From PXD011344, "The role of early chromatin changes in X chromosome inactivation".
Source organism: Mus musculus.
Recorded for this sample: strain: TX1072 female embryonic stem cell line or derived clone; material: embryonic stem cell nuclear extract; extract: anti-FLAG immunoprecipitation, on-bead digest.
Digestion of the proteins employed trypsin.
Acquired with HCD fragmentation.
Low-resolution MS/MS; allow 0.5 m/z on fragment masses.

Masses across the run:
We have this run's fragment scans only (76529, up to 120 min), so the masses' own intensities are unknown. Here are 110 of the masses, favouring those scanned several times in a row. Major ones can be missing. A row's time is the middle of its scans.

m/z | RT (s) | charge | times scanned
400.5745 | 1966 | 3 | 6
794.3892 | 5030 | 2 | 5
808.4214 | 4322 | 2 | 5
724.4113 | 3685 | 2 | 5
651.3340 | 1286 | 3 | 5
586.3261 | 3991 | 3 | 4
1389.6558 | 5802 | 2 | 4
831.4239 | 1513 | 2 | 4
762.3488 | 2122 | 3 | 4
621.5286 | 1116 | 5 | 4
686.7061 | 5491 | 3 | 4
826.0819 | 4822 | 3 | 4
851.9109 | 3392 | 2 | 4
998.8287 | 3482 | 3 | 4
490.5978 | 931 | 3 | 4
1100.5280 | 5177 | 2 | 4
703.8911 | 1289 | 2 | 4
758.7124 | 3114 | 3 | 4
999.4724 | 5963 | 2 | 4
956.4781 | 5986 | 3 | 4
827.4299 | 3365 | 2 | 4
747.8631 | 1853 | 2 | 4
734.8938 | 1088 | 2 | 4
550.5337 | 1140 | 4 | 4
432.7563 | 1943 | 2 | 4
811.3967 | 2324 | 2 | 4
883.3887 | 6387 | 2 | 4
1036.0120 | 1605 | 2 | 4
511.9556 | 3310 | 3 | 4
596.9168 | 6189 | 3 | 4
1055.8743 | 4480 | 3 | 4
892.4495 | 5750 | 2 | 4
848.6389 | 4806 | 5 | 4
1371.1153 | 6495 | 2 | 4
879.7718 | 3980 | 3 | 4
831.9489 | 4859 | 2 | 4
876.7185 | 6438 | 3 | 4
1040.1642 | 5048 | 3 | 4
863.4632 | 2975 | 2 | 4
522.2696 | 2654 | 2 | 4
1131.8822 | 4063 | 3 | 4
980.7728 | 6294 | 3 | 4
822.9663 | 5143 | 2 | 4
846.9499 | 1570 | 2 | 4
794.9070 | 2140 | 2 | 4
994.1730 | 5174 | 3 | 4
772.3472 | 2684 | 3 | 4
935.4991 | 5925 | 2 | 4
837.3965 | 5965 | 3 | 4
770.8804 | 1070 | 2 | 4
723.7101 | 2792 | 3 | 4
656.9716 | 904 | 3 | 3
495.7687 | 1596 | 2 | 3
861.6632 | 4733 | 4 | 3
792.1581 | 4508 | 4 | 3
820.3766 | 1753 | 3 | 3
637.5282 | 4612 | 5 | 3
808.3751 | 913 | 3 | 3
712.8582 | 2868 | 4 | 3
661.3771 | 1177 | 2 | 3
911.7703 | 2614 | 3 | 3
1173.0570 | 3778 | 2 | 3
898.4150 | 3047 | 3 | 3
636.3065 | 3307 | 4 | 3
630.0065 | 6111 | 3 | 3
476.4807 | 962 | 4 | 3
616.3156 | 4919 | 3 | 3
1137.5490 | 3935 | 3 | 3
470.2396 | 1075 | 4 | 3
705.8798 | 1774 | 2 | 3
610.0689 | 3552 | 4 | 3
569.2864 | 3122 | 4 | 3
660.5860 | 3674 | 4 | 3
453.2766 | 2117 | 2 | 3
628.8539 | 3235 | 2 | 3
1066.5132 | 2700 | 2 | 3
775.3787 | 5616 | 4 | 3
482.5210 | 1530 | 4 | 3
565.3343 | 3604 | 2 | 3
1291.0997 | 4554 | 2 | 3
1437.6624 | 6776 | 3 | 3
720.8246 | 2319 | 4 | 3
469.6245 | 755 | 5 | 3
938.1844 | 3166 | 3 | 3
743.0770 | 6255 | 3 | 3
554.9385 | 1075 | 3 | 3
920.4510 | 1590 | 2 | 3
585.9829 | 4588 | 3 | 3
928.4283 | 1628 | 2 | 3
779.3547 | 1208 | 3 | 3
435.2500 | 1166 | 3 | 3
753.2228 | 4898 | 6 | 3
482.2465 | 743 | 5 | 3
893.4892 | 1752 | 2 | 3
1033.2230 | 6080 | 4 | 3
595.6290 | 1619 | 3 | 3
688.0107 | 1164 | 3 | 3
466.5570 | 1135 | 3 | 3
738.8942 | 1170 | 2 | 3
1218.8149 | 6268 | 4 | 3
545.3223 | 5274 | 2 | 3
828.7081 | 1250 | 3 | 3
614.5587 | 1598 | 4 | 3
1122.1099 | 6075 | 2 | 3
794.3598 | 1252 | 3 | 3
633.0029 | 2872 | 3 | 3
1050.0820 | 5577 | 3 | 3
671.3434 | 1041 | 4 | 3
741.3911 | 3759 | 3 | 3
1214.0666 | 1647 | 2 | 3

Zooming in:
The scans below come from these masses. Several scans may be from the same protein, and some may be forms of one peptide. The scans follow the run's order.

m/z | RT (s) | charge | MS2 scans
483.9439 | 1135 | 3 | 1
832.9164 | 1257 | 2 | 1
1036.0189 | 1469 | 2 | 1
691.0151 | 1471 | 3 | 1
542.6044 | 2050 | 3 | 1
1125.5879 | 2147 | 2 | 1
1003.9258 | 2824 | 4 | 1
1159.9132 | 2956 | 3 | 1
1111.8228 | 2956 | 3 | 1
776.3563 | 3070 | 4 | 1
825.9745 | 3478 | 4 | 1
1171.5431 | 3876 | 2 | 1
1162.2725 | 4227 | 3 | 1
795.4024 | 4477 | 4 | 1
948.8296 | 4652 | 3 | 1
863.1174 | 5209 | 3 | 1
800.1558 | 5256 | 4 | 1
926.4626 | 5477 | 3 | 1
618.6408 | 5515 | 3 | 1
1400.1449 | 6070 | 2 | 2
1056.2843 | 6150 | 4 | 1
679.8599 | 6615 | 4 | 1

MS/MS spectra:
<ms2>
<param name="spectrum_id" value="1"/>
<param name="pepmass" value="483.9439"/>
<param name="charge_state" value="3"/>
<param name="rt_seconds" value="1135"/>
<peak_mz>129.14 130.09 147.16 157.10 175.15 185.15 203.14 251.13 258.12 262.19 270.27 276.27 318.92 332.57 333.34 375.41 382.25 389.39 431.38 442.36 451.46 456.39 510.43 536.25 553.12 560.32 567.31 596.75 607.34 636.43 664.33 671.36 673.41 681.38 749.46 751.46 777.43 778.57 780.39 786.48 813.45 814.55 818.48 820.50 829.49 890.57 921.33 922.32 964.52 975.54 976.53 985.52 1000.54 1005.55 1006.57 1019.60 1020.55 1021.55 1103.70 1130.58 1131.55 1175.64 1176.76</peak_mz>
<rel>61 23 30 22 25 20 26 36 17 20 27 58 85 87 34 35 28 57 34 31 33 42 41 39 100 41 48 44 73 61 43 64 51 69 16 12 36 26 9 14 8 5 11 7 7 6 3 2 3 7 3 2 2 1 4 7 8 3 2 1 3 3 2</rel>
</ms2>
Best candidate: HREQLLIEVGQK (almost certain)
Labelled peaks:
y1-H2O	129.14
y1	147.16
b3-H2O 2+	203.14
y2-NH3	258.12
b4 2+ or b2-H2O	276.27
b6 2+	389.39
y4	431.38
b8 2+	510.43
y5	560.32
b5	664.33
y6	673.41
a6	749.46
b6	777.43
y7	786.48
b7	890.57
b8	1019.60
b10	1175.64
b10 13C	1176.76

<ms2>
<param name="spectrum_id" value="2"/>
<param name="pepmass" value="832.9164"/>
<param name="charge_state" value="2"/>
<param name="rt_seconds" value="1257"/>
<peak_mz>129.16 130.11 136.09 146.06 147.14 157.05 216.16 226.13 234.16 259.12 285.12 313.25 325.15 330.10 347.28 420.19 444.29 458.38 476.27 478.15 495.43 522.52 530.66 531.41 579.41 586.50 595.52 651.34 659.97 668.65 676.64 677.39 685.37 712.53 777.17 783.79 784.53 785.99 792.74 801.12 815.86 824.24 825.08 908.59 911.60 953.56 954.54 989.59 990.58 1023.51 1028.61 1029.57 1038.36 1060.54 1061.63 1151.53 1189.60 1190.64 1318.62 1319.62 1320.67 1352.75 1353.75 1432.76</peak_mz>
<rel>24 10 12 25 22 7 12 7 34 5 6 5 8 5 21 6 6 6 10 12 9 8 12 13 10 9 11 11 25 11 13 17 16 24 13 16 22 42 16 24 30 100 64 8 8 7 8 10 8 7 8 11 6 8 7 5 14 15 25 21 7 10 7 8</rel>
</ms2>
Best candidate: QRNEALYNAEELSK (highly likely)
Labelled peaks:
y1-H2O	129.16
imm Y	136.09
y1	147.14
y2-H2O	216.16
y2	234.16
b2	285.12
y3	347.28
y4-H2O	458.38
y4	476.27
b8 2+	495.43
b10 2+	595.52
b11 2+	659.97
b6	712.53
p-H2O 2+	824.24
y8	953.56
b8	989.59
b8 13C	990.58
b9	1060.54
b9 13C	1061.63
b10	1189.60
b11	1318.62
b11 13C	1319.62

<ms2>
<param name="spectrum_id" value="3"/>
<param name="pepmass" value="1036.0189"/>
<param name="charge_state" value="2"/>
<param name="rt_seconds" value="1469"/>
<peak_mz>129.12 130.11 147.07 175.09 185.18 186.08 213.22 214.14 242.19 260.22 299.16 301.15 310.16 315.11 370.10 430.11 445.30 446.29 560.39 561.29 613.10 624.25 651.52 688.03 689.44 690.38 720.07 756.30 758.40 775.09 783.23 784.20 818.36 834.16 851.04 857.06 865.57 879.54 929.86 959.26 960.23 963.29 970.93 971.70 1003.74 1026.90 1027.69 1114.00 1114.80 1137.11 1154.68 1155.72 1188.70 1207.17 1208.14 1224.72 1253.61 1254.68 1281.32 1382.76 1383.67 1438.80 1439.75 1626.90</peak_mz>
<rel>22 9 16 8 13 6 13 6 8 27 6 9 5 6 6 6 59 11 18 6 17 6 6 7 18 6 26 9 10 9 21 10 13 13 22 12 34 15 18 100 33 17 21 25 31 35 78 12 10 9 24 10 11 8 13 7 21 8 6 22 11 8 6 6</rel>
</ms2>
Best candidate: IVENGQERVEVEEDGQLK (almost certain)
Labelled peaks:
y1-H2O	129.12
y1	147.07
a2	185.18
b2	213.22
y2-H2O	242.19
y2	260.22
y4	445.30
y4 13C	446.29
y5	560.39
y5 13C	561.29
b6-NH3	624.25
y11 2+	651.52
y6	689.44
y6 13C	690.38
y7	818.36
y15 2+	865.57
b17 2+	963.29
p-H2O 2+	1026.90
b10	1154.68
b10 13C	1155.72
b11	1253.61
b11 13C	1254.68
b12	1382.76
b12 13C	1383.67
b14	1626.90

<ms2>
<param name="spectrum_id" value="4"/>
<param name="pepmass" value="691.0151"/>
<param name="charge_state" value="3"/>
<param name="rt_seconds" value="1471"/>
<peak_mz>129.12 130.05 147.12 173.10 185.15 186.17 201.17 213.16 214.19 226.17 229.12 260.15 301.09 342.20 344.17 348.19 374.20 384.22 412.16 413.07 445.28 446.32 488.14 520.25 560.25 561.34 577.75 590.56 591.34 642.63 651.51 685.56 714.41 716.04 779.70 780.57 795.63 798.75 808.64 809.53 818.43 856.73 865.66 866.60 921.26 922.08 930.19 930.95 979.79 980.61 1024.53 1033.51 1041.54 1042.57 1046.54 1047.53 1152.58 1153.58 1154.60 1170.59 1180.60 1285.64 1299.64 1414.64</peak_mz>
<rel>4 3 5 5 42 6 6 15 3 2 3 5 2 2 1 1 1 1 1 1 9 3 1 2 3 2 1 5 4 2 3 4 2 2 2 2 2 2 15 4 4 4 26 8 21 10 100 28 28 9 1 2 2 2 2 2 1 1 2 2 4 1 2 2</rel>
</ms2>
The same neutral mass as scan 3, at another charge and at about the same time. Recurring here: scan 3's b10, y1, y2, y4, y5, y7, y11 2+ and y15 2+.
Best candidate: IVENGQERVEVEEDGQLK (almost certain)
Labelled peaks:
y1-H2O	129.12
y1	147.12
a2	185.15
b2	213.16
y2	260.15
b3	342.20
y4	445.28
y4 13C	446.32
y5	560.25
y11 2+	651.51
y12 2+	716.04
y14 2+	808.64
y7	818.43
y15 2+	865.66
y16-H2O 2+ or y16-NH3 2+	921.26
y16 2+	930.19
y17 2+	979.79
y9	1046.54
y9 13C	1047.53
b10	1154.60

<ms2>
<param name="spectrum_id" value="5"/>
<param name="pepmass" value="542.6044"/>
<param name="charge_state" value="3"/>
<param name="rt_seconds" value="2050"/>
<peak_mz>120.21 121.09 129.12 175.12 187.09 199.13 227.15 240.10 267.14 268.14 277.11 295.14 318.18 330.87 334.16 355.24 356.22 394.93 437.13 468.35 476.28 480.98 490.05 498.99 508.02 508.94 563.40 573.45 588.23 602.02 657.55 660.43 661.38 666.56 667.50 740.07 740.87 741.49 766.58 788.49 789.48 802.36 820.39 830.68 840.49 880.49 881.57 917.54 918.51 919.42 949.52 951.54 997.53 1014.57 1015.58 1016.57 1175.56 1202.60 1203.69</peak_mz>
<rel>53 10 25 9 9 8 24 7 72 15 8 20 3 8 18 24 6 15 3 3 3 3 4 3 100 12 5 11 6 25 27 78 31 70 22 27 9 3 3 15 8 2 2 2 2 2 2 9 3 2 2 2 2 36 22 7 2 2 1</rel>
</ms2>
Best candidate: FFEGMPEKPSTTVR (almost certain)
Labelled peaks:
imm F	120.21
y1	175.12
a2	267.14
b2-H2O	277.11
b2	295.14
y6 2+	330.87
b6 2+	355.24
y7 2+	394.93
y4	476.28
y9-H2O 2+	498.99
y9 2+	508.02
y5	563.40
y10 2+	573.45
y11 2+	602.02
y12-H2O 2+	657.55
y6	660.43
y6 13C	661.38
y12 2+	666.56
y13 2+	740.07
y7	788.49
y7 13C	789.48
b7-H2O	820.39
y8	917.54
y8 13C	918.51
b8-NH3	949.52
y9-NH3	997.53
y9	1014.57
y9 13C	1015.58
y11	1202.60
y11 13C	1203.69

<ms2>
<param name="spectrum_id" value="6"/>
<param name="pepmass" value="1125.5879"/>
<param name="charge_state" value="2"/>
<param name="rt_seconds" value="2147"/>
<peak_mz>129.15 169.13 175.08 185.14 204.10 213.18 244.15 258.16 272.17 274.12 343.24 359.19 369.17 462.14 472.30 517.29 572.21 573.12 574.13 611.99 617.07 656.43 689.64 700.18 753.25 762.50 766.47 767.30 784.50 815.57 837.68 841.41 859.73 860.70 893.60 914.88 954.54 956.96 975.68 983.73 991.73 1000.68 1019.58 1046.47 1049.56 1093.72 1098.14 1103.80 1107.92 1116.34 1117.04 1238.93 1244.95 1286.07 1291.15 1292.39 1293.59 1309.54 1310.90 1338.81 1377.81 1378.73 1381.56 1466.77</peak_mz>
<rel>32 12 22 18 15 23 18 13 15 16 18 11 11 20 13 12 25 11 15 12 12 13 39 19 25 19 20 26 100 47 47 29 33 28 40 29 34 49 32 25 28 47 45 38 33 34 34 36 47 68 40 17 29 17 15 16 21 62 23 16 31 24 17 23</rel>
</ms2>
Best candidate: VILQDSAGPADSLQAPPKGEEK (highly likely)
Labelled peaks:
y1-H2O	129.15
a2	185.14
b2	213.18
y2-H2O	258.16
y4	462.14
y5-H2O	572.21
y5-H2O 13C	573.12
b6	656.43
y15 2+	762.50
b8-H2O or y7-H2O	766.47
b8-NH3 or y7-NH3	767.30
y7 or b8	784.50
y17 2+	841.41
y9	983.73
y20 2+	1019.58
b11-H2O	1049.56
p-H2O 2+	1116.34
y14 or b15	1466.77

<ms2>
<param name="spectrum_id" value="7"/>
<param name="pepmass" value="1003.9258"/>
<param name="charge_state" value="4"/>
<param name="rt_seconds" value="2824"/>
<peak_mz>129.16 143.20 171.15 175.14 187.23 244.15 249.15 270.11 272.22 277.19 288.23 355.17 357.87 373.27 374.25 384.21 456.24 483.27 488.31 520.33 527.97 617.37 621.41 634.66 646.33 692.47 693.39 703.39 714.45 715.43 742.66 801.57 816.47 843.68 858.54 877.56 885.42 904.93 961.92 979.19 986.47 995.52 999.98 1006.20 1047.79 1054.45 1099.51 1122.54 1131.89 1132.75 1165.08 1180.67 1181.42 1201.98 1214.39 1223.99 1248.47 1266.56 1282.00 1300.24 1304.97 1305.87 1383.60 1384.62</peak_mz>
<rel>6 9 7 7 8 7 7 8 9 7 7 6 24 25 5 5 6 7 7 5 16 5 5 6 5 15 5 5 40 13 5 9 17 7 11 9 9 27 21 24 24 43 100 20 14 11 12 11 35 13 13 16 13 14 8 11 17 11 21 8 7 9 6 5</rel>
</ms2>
Best candidate: unknown

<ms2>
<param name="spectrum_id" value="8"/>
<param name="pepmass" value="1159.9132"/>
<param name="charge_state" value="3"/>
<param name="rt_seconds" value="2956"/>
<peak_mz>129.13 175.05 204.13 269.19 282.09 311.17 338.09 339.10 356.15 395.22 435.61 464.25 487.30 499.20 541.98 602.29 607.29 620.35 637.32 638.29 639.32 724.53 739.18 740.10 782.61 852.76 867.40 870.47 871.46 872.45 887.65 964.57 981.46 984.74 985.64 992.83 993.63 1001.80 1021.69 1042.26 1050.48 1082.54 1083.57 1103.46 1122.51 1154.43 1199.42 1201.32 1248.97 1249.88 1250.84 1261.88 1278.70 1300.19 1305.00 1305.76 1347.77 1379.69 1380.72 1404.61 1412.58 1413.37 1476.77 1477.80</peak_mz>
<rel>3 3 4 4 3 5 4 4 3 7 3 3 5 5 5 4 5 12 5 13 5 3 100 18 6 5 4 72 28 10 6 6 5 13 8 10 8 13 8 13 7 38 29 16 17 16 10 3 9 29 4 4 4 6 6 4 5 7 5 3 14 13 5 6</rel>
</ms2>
Best candidate: NGPSPTTPQTPGPQKESPLSPPTVPDPGGATPGSAR (highly likely)
Labelled peaks:
y1	175.05
b3	269.19
b4-H2O	338.09
b4-NH3	339.10
b4	356.15
y5	487.30
y12 2+	541.98
b7-H2O	637.32
b7-NH3	638.29
b7-NH3 13C	639.32
y16 2+	739.18
y17 2+	782.61
y10	870.47
y10 13C	871.46
y19 2+	887.65
b10	981.46
b20 2+	1001.80
y12	1082.54
y12 13C	1083.57
y26 2+	1248.97
b26 2+	1305.00
y15	1379.69
y15 13C	1380.72
y29 2+	1412.58
y16	1476.77
y16 13C	1477.80

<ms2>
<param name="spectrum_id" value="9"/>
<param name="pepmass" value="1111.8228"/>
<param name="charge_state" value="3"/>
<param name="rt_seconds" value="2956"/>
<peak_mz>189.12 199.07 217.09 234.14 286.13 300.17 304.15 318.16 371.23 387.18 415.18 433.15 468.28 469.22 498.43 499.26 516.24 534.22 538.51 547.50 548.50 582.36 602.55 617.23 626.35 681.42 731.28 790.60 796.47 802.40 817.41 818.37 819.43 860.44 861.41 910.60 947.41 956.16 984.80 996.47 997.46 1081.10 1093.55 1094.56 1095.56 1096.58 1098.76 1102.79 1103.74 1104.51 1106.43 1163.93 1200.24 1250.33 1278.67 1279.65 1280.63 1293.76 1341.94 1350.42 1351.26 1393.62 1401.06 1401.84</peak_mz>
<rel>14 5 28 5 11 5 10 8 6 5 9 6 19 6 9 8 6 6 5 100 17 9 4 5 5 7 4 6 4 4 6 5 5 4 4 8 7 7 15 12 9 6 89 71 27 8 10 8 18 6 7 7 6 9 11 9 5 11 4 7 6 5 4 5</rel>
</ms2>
Best candidate: SESETTNSTAMTAISDSNLDGQPPCDVNPHSK (almost certain)
Labelled peaks:
a2	189.12
b2-H2O	199.07
b2	217.09
y2	234.14
b3-H2O	286.13
b3	304.15
y3	371.23
b4-H2O	415.18
b4	433.15
y4	468.28
y4 13C	469.22
b5-H2O	516.24
b5	534.22
y10 2+	547.50
y5	582.36
b6-H2O	617.23
y6	681.42
b7-H2O	731.28
y7	796.47
b8-NH3	819.43
y9	996.47
y9 13C	997.46
y10	1093.55
y10 13C	1094.56
y12	1278.67
y12 13C	1279.65
y26 2+	1350.42
y13	1393.62

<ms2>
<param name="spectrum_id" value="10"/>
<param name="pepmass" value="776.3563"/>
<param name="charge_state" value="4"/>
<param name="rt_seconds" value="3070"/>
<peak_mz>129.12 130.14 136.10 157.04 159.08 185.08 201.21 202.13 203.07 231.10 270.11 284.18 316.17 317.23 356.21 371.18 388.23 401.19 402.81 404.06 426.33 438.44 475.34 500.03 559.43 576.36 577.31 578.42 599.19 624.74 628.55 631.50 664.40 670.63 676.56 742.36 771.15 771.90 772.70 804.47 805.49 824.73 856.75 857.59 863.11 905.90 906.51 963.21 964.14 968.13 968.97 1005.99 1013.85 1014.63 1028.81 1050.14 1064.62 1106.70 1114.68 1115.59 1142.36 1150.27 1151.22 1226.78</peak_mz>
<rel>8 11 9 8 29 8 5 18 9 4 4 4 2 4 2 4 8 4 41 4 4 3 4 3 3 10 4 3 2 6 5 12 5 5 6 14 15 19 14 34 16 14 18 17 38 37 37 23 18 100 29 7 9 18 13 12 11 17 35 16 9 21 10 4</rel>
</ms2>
Best candidate: SNWEDDEQDRQRVPGNWDAPMTSAGLK (almost certain)
Labelled peaks:
y1-H2O	129.12
y1-NH3	130.14
imm W	159.08
b2-NH3	185.08
b2	202.13
y3	317.23
y8 2+	402.81
y9 2+	438.44
y5	475.34
y6-NH3	559.43
y6	576.36
y6 13C	577.31
y8	804.47
y8 13C	805.49
y22 3+	824.73
y23 3+	863.11
y24 3+ or b23 3+	905.90
y25 3+	968.13
y26 3+	1005.99
y19 2+	1050.14
b19 2+	1150.27

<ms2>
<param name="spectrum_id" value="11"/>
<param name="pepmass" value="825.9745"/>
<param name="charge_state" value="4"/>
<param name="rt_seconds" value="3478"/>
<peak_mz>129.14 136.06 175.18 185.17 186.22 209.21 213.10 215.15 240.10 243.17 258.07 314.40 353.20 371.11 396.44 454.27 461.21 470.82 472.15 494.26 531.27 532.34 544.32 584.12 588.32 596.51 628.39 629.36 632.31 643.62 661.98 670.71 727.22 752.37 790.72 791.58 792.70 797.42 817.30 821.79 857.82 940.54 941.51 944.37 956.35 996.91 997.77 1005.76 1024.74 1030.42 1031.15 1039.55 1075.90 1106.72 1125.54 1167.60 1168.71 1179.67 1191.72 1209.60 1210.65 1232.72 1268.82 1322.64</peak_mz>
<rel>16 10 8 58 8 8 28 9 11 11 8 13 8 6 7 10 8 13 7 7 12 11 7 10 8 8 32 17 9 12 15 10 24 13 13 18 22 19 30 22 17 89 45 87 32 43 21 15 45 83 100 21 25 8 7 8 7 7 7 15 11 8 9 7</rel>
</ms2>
Best candidate: VLTGTPLRPGVSIVSGNTVLATKVPGNQAAVQR (highly likely)
Labelled peaks:
y1	175.18
a2	185.17
b2	213.10
b3	314.40
b4-H2O	353.20
b4	371.11
b5-H2O	454.27
y9 2+	470.82
b5	472.15
y5	544.32
y13 2+ or y20 3+	670.71
y14 2+	727.22
y9	940.54
y9 13C	941.51
y28 3+	944.37
y19 2+	956.35
y30 3+	996.91
y20 2+	1005.76
y31 3+	1030.42
y10	1039.55
y11	1167.60
y11 13C	1168.71
y12	1268.82
y13-NH3	1322.64

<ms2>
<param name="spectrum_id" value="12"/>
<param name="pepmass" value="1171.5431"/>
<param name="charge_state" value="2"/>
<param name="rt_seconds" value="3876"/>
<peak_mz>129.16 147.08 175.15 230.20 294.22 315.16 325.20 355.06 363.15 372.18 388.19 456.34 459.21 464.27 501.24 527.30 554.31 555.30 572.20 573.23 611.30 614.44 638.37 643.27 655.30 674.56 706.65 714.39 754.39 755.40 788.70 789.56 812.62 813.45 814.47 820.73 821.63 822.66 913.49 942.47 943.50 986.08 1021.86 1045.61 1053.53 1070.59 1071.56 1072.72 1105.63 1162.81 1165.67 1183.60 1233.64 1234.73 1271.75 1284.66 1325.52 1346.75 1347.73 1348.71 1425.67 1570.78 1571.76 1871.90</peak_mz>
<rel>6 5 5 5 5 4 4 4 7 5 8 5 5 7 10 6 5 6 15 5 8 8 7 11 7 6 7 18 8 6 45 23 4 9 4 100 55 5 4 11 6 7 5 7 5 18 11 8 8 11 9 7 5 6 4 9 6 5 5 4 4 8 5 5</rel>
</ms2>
Best candidate: LSGNEATVGNDTLQEVCFTSEK (almost certain)
Labelled peaks:
y1-H2O	129.16
y1	147.08
a3	230.20
b4-NH3	355.06
y3	363.15
b4	372.18
y4	464.27
b5	501.24
b6-H2O	554.31
b6-NH3	555.30
b6	572.20
b6 13C	573.23
y5	611.30
y11 2+	643.27
b7-H2O	655.30
y6	714.39
b8-H2O	754.39
y7	813.45
y7 13C	814.47
y8	942.47
b10	943.50
y18 2+	986.08
y9-NH3	1053.53
y9	1070.59
p-H2O 2+	1162.81
y10-H2O	1165.67
y10	1183.60
y11	1284.66
y14	1570.78
y14 13C	1571.76

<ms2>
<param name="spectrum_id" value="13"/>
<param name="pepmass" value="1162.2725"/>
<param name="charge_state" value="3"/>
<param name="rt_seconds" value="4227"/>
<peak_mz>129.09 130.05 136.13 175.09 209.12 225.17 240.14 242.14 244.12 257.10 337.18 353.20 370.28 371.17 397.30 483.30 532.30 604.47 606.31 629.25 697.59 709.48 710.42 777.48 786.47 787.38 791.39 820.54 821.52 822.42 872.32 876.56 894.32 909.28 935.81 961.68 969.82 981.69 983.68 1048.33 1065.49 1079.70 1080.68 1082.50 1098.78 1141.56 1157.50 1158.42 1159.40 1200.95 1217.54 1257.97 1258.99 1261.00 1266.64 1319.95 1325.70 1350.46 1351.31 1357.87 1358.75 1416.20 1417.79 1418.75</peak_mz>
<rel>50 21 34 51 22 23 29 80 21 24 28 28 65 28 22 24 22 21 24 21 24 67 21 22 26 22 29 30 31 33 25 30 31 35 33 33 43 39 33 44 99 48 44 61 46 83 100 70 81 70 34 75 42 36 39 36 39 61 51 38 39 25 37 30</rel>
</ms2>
Best candidate: LQQLTAMWLSDNQSKPLIPLQKETDTETQK (highly likely)
Labelled peaks:
y1-H2O	129.09
b2-NH3	225.17
b2	242.14
y2-H2O	257.10
b3-NH3	353.20
b3	370.28
b4	483.30
y10 2+	604.47
y5	606.31
y12 2+	709.48
b7	786.47
y7	822.42
y9	1079.70
y20 2+	1157.50
y21 2+	1200.95
y23 2+	1350.46
y24 2+	1416.20
y12	1417.79
y12 13C	1418.75

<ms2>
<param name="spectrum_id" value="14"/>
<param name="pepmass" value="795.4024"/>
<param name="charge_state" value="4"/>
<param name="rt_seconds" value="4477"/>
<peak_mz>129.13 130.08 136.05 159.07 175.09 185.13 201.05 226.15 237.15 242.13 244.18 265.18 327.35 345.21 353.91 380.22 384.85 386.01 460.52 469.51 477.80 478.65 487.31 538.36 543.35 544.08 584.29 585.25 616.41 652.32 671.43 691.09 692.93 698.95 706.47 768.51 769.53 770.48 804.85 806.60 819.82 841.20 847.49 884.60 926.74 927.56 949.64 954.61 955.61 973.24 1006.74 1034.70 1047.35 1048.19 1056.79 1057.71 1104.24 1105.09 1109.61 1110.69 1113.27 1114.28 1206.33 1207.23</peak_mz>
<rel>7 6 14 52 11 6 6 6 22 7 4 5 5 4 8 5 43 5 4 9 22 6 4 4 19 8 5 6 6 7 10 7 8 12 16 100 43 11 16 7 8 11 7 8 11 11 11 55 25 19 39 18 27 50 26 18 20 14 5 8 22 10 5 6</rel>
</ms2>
Best candidate: LEHGFYSNAPQHIWSENTIWPQGVLVR (highly likely)
Labelled peaks:
imm Y	136.05
imm W	159.07
y1	175.09
b3	380.22
y7 2+	384.85
y8 2+	477.80
y5	543.35
b5	584.29
y6	671.43
y12 2+	706.47
y7	768.51
y7 13C	769.53
b14 2+	841.20
b15 2+	884.60
y8	954.61
y8 13C	955.61
b18 2+	1056.79
b19-H2O 2+	1104.24
b19 2+	1113.27
b20 2+	1206.33

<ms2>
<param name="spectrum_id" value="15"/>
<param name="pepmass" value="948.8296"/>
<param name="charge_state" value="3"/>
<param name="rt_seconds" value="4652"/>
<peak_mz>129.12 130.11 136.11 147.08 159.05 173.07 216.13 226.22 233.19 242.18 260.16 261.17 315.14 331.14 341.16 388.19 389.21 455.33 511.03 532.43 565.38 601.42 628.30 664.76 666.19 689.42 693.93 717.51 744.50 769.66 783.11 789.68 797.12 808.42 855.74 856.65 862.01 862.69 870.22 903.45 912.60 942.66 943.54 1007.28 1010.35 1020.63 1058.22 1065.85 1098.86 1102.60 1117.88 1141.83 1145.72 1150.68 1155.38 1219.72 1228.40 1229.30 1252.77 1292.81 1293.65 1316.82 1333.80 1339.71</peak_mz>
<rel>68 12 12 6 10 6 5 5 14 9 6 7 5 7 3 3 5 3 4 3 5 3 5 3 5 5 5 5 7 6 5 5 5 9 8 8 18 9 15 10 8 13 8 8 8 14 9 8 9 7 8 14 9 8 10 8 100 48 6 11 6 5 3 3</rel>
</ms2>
Best candidate: no reliable match

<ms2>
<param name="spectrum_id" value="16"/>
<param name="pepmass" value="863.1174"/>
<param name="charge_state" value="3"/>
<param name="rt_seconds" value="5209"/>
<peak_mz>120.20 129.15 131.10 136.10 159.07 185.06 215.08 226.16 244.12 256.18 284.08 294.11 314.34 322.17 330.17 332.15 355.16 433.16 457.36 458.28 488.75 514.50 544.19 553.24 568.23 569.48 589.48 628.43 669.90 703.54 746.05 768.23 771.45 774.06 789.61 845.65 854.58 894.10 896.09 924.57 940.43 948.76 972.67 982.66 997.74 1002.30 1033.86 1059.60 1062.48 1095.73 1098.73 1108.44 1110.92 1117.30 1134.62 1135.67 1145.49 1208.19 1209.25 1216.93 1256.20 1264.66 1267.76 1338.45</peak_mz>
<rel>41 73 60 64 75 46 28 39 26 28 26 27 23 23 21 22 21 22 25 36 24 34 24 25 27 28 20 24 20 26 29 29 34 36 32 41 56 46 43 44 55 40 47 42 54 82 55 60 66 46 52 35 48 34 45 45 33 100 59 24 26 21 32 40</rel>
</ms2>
Best candidate: none found

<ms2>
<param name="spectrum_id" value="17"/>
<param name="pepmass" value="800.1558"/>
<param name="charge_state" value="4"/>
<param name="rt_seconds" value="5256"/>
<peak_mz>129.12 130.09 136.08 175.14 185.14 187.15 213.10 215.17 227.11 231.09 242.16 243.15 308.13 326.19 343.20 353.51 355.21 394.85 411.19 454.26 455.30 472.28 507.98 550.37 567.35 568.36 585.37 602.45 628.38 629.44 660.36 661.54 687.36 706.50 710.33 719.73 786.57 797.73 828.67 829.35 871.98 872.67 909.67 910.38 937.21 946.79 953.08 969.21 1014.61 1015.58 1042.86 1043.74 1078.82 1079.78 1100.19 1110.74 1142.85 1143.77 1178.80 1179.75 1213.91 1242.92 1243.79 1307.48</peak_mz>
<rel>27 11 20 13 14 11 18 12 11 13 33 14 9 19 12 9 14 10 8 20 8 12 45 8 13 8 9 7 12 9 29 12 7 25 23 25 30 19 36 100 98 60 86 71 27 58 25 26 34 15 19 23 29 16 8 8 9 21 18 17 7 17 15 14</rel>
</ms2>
Relative to scan 5, this peptide measures about 1571.80 Da heavier. Shared peaks include that scan's y1, y6, y7 2+ and y9 2+.
Best candidate: ETLQLEGAAEAGFVRFFEGMPEKPSTTVR (highly likely)
Labelled peaks:
y1	175.14
b2-H2O	213.10
b2	231.09
b3-H2O	326.19
y7 2+	394.85
b4-H2O	454.26
b4	472.28
y9 2+	507.98
b5-H2O	567.35
b5	585.37
y6	660.36
y6 13C	661.54
y19 3+	719.73
y23 3+	828.67
y24 3+	871.98
y25 3+	909.67
y9 or y17 2+	1014.61
y19 2+	1078.82
y21 2+	1178.80
y22 2+	1213.91
y23 2+	1242.92
y24 2+	1307.48

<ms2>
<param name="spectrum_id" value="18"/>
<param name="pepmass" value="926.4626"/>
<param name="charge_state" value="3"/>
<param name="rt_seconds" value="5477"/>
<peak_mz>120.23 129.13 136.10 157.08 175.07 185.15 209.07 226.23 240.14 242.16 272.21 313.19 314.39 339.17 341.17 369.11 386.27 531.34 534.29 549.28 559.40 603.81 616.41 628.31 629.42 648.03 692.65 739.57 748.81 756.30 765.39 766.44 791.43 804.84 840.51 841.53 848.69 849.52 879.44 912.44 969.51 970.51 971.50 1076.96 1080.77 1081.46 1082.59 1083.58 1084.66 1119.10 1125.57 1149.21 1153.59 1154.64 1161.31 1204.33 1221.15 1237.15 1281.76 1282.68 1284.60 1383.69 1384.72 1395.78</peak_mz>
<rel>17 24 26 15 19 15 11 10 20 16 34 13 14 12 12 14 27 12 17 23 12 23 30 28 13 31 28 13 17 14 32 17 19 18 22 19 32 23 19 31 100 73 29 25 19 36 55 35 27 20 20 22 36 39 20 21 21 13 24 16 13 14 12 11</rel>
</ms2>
Best candidate: AHISSQNSELSSAALQALGFCLYNPR (almost certain)
Labelled peaks:
imm F	120.23
imm Y	136.10
y1-H2O	157.08
y1	175.07
b2	209.07
y2	272.21
y3	386.27
y4-H2O	531.34
b10 2+	534.29
y4	549.28
b13-H2O 2+	648.03
b14 2+	692.65
b15 2+	748.81
y6	765.39
y6 13C	766.44
b17 2+	848.69
y7	912.44
y8	969.51
y8 13C	970.51
y9	1082.59
y9 13C	1083.58
y10	1153.59
b11	1154.64
y11	1281.76
y11 13C	1282.68
b14	1383.69
b14 13C	1384.72

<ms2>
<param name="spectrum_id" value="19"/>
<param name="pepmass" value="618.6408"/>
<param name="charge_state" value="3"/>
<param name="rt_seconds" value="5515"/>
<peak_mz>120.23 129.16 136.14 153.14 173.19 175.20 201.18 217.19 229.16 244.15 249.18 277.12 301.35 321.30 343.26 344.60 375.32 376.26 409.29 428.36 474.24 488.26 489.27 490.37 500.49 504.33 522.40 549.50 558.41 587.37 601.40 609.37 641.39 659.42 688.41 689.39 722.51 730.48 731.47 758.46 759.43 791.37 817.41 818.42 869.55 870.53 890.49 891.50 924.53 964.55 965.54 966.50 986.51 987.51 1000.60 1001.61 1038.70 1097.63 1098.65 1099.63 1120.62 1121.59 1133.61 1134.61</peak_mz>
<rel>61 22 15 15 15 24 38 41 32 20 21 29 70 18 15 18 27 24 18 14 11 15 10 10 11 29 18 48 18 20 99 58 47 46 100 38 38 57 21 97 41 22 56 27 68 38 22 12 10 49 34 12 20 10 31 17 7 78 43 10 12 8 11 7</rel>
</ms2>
Best candidate: MIDQVFGVFESPELSR (almost certain)
Labelled peaks:
imm F	120.23
y1	175.20
a2	217.19
y2-H2O	244.15
y5 2+	301.35
y3	375.32
y7 2+	409.29
b4	488.26
y4	504.33
b5	587.37
y5	601.40
y6	688.41
y6 13C	689.39
b7	791.37
y7	817.41
y7 13C	818.42
b8	890.49
b8 13C	891.50
y8	964.55
y8 13C	965.54
y10	1120.62
y10 13C	1121.59

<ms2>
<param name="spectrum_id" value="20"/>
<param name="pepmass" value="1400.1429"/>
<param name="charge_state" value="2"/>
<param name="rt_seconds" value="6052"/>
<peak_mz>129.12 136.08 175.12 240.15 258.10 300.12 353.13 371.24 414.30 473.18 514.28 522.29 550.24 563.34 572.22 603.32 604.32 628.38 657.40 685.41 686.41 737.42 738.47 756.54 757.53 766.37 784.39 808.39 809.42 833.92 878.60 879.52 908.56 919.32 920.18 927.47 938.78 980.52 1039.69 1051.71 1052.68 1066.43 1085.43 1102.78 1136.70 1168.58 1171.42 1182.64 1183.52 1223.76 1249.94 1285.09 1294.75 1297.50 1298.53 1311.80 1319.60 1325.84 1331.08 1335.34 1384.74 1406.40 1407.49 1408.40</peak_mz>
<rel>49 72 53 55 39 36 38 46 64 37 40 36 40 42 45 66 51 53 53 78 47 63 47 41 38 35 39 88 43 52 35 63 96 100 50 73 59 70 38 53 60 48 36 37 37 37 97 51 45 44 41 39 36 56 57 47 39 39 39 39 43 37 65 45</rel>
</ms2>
Best candidate: not identified

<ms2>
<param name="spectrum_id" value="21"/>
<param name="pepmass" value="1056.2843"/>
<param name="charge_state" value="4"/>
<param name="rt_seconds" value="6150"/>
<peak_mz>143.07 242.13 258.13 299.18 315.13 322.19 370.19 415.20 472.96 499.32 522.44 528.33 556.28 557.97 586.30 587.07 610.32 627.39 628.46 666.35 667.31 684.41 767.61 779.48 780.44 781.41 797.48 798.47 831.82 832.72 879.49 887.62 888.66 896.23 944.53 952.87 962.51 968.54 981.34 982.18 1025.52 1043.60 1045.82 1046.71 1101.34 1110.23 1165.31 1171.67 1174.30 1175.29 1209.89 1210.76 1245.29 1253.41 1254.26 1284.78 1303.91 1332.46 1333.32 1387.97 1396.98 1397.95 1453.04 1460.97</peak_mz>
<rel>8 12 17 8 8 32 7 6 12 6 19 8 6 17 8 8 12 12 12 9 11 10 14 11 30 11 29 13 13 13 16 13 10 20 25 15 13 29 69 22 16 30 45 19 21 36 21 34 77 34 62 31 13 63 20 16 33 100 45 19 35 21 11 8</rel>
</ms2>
Best candidate: not identified

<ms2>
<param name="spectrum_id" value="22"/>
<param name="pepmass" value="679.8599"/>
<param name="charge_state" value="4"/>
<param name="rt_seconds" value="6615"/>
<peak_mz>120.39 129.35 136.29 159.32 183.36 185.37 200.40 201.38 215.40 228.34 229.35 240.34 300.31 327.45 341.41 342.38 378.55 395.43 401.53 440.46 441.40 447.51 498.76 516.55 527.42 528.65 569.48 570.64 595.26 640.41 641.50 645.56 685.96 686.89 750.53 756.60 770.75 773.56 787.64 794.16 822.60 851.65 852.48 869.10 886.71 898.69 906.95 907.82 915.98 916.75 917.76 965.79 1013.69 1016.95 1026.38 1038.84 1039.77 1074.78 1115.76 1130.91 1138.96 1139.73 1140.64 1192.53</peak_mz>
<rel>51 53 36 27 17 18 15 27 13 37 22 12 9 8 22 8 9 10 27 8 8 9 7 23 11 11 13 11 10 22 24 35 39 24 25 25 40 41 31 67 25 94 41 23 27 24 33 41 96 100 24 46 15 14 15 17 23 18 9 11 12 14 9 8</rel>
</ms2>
Best candidate: LNLVEAFVEDSELRQSLQEDLLR (almost certain)
Labelled peaks:
imm F	120.39
a2	200.40
y3 2+	201.38
b2	228.34
b3	341.41
y3	401.53
b4	440.46
y4	516.55
b5	569.48
b6	640.41
y5	645.56
y11 2+	685.96
y12 2+	750.53
y6-NH3	756.60
y6	773.56
b7	787.64
y13 2+	794.16
y14 2+	851.65
y7 or b8	886.71
y15 2+ or b16 2+	915.98
y16 2+	965.79
y18 2+	1074.78

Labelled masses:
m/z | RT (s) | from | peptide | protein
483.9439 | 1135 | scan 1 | HREQLLIEVGQK | Ascc3
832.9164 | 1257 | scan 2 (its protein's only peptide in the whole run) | QRNEALYNAEELSK | Ccdc18 (rests on one peptide)
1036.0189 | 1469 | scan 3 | IVENGQERVEVEEDGQLK | Dnajb6
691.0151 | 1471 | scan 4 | IVENGQERVEVEEDGQLK | Dnajb6
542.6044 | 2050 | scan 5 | FFEGMPEKPSTTVR | Msh2
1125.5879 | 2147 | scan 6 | VILQDSAGPADSLQAPPKGEEK | Rif1
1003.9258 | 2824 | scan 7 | unassigned | -
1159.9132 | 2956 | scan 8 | NGPSPTTPQTPGPQKESPLSPPTVPDPGGATPGSAR | Cep170b
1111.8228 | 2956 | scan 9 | SESETTNSTAMTAISDSNLDGQPPCDVNPHSK | Lmo7
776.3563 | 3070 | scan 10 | SNWEDDEQDRQRVPGNWDAPMTSAGLK | Dnajb6
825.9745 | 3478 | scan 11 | VLTGTPLRPGVSIVSGNTVLATKVPGNQAAVQR | Chd8
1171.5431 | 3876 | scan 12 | LSGNEATVGNDTLQEVCFTSEK | Rif1
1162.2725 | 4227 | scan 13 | LQQLTAMWLSDNQSKPLIPLQKETDTETQK | Erbin
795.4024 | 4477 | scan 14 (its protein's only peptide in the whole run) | LEHGFYSNAPQHIWSENTIWPQGVLVR | Tmem39a (rests on one peptide)
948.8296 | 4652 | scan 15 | unassigned | -
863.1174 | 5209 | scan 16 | unassigned | -
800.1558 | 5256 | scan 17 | ETLQLEGAAEAGFVRFFEGMPEKPSTTVR | Msh2
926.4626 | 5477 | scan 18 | AHISSQNSELSSAALQALGFCLYNPR | Rif1
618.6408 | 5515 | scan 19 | MIDQVFGVFESPELSR | Cep170b
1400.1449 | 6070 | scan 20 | unassigned | -
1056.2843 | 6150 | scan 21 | unassigned | -
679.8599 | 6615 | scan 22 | LNLVEAFVEDSELRQSLQEDLLR | Msh2

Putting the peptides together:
- Scans 3, 4 and 10: 2 peptides of DnaJ homolog subfamily B member 6 (Dnajb6, O54946). These scans cover residues 209-226 and 315-341 of its 365 residues.
- Scans 5, 17 and 22: 3 peptides of DNA mismatch repair protein Msh2 (Msh2, P43247). These scans cover residues 7-35 and 360-382 of its 935 residues.
- Scans 6, 12 and 18: 3 peptides of Telomere-associated protein RIF1 (Rif1, Q6PR54). These scans cover residues 62-87, 1614-1635 and 2049-2070 of its 2419 residues.
- Scans 8 and 19: 2 peptides of Centrosomal protein of 170 kDa protein B (Cep170b, Q80U49). These scans cover residues 585-600 and 962-997 of its 1574 residues.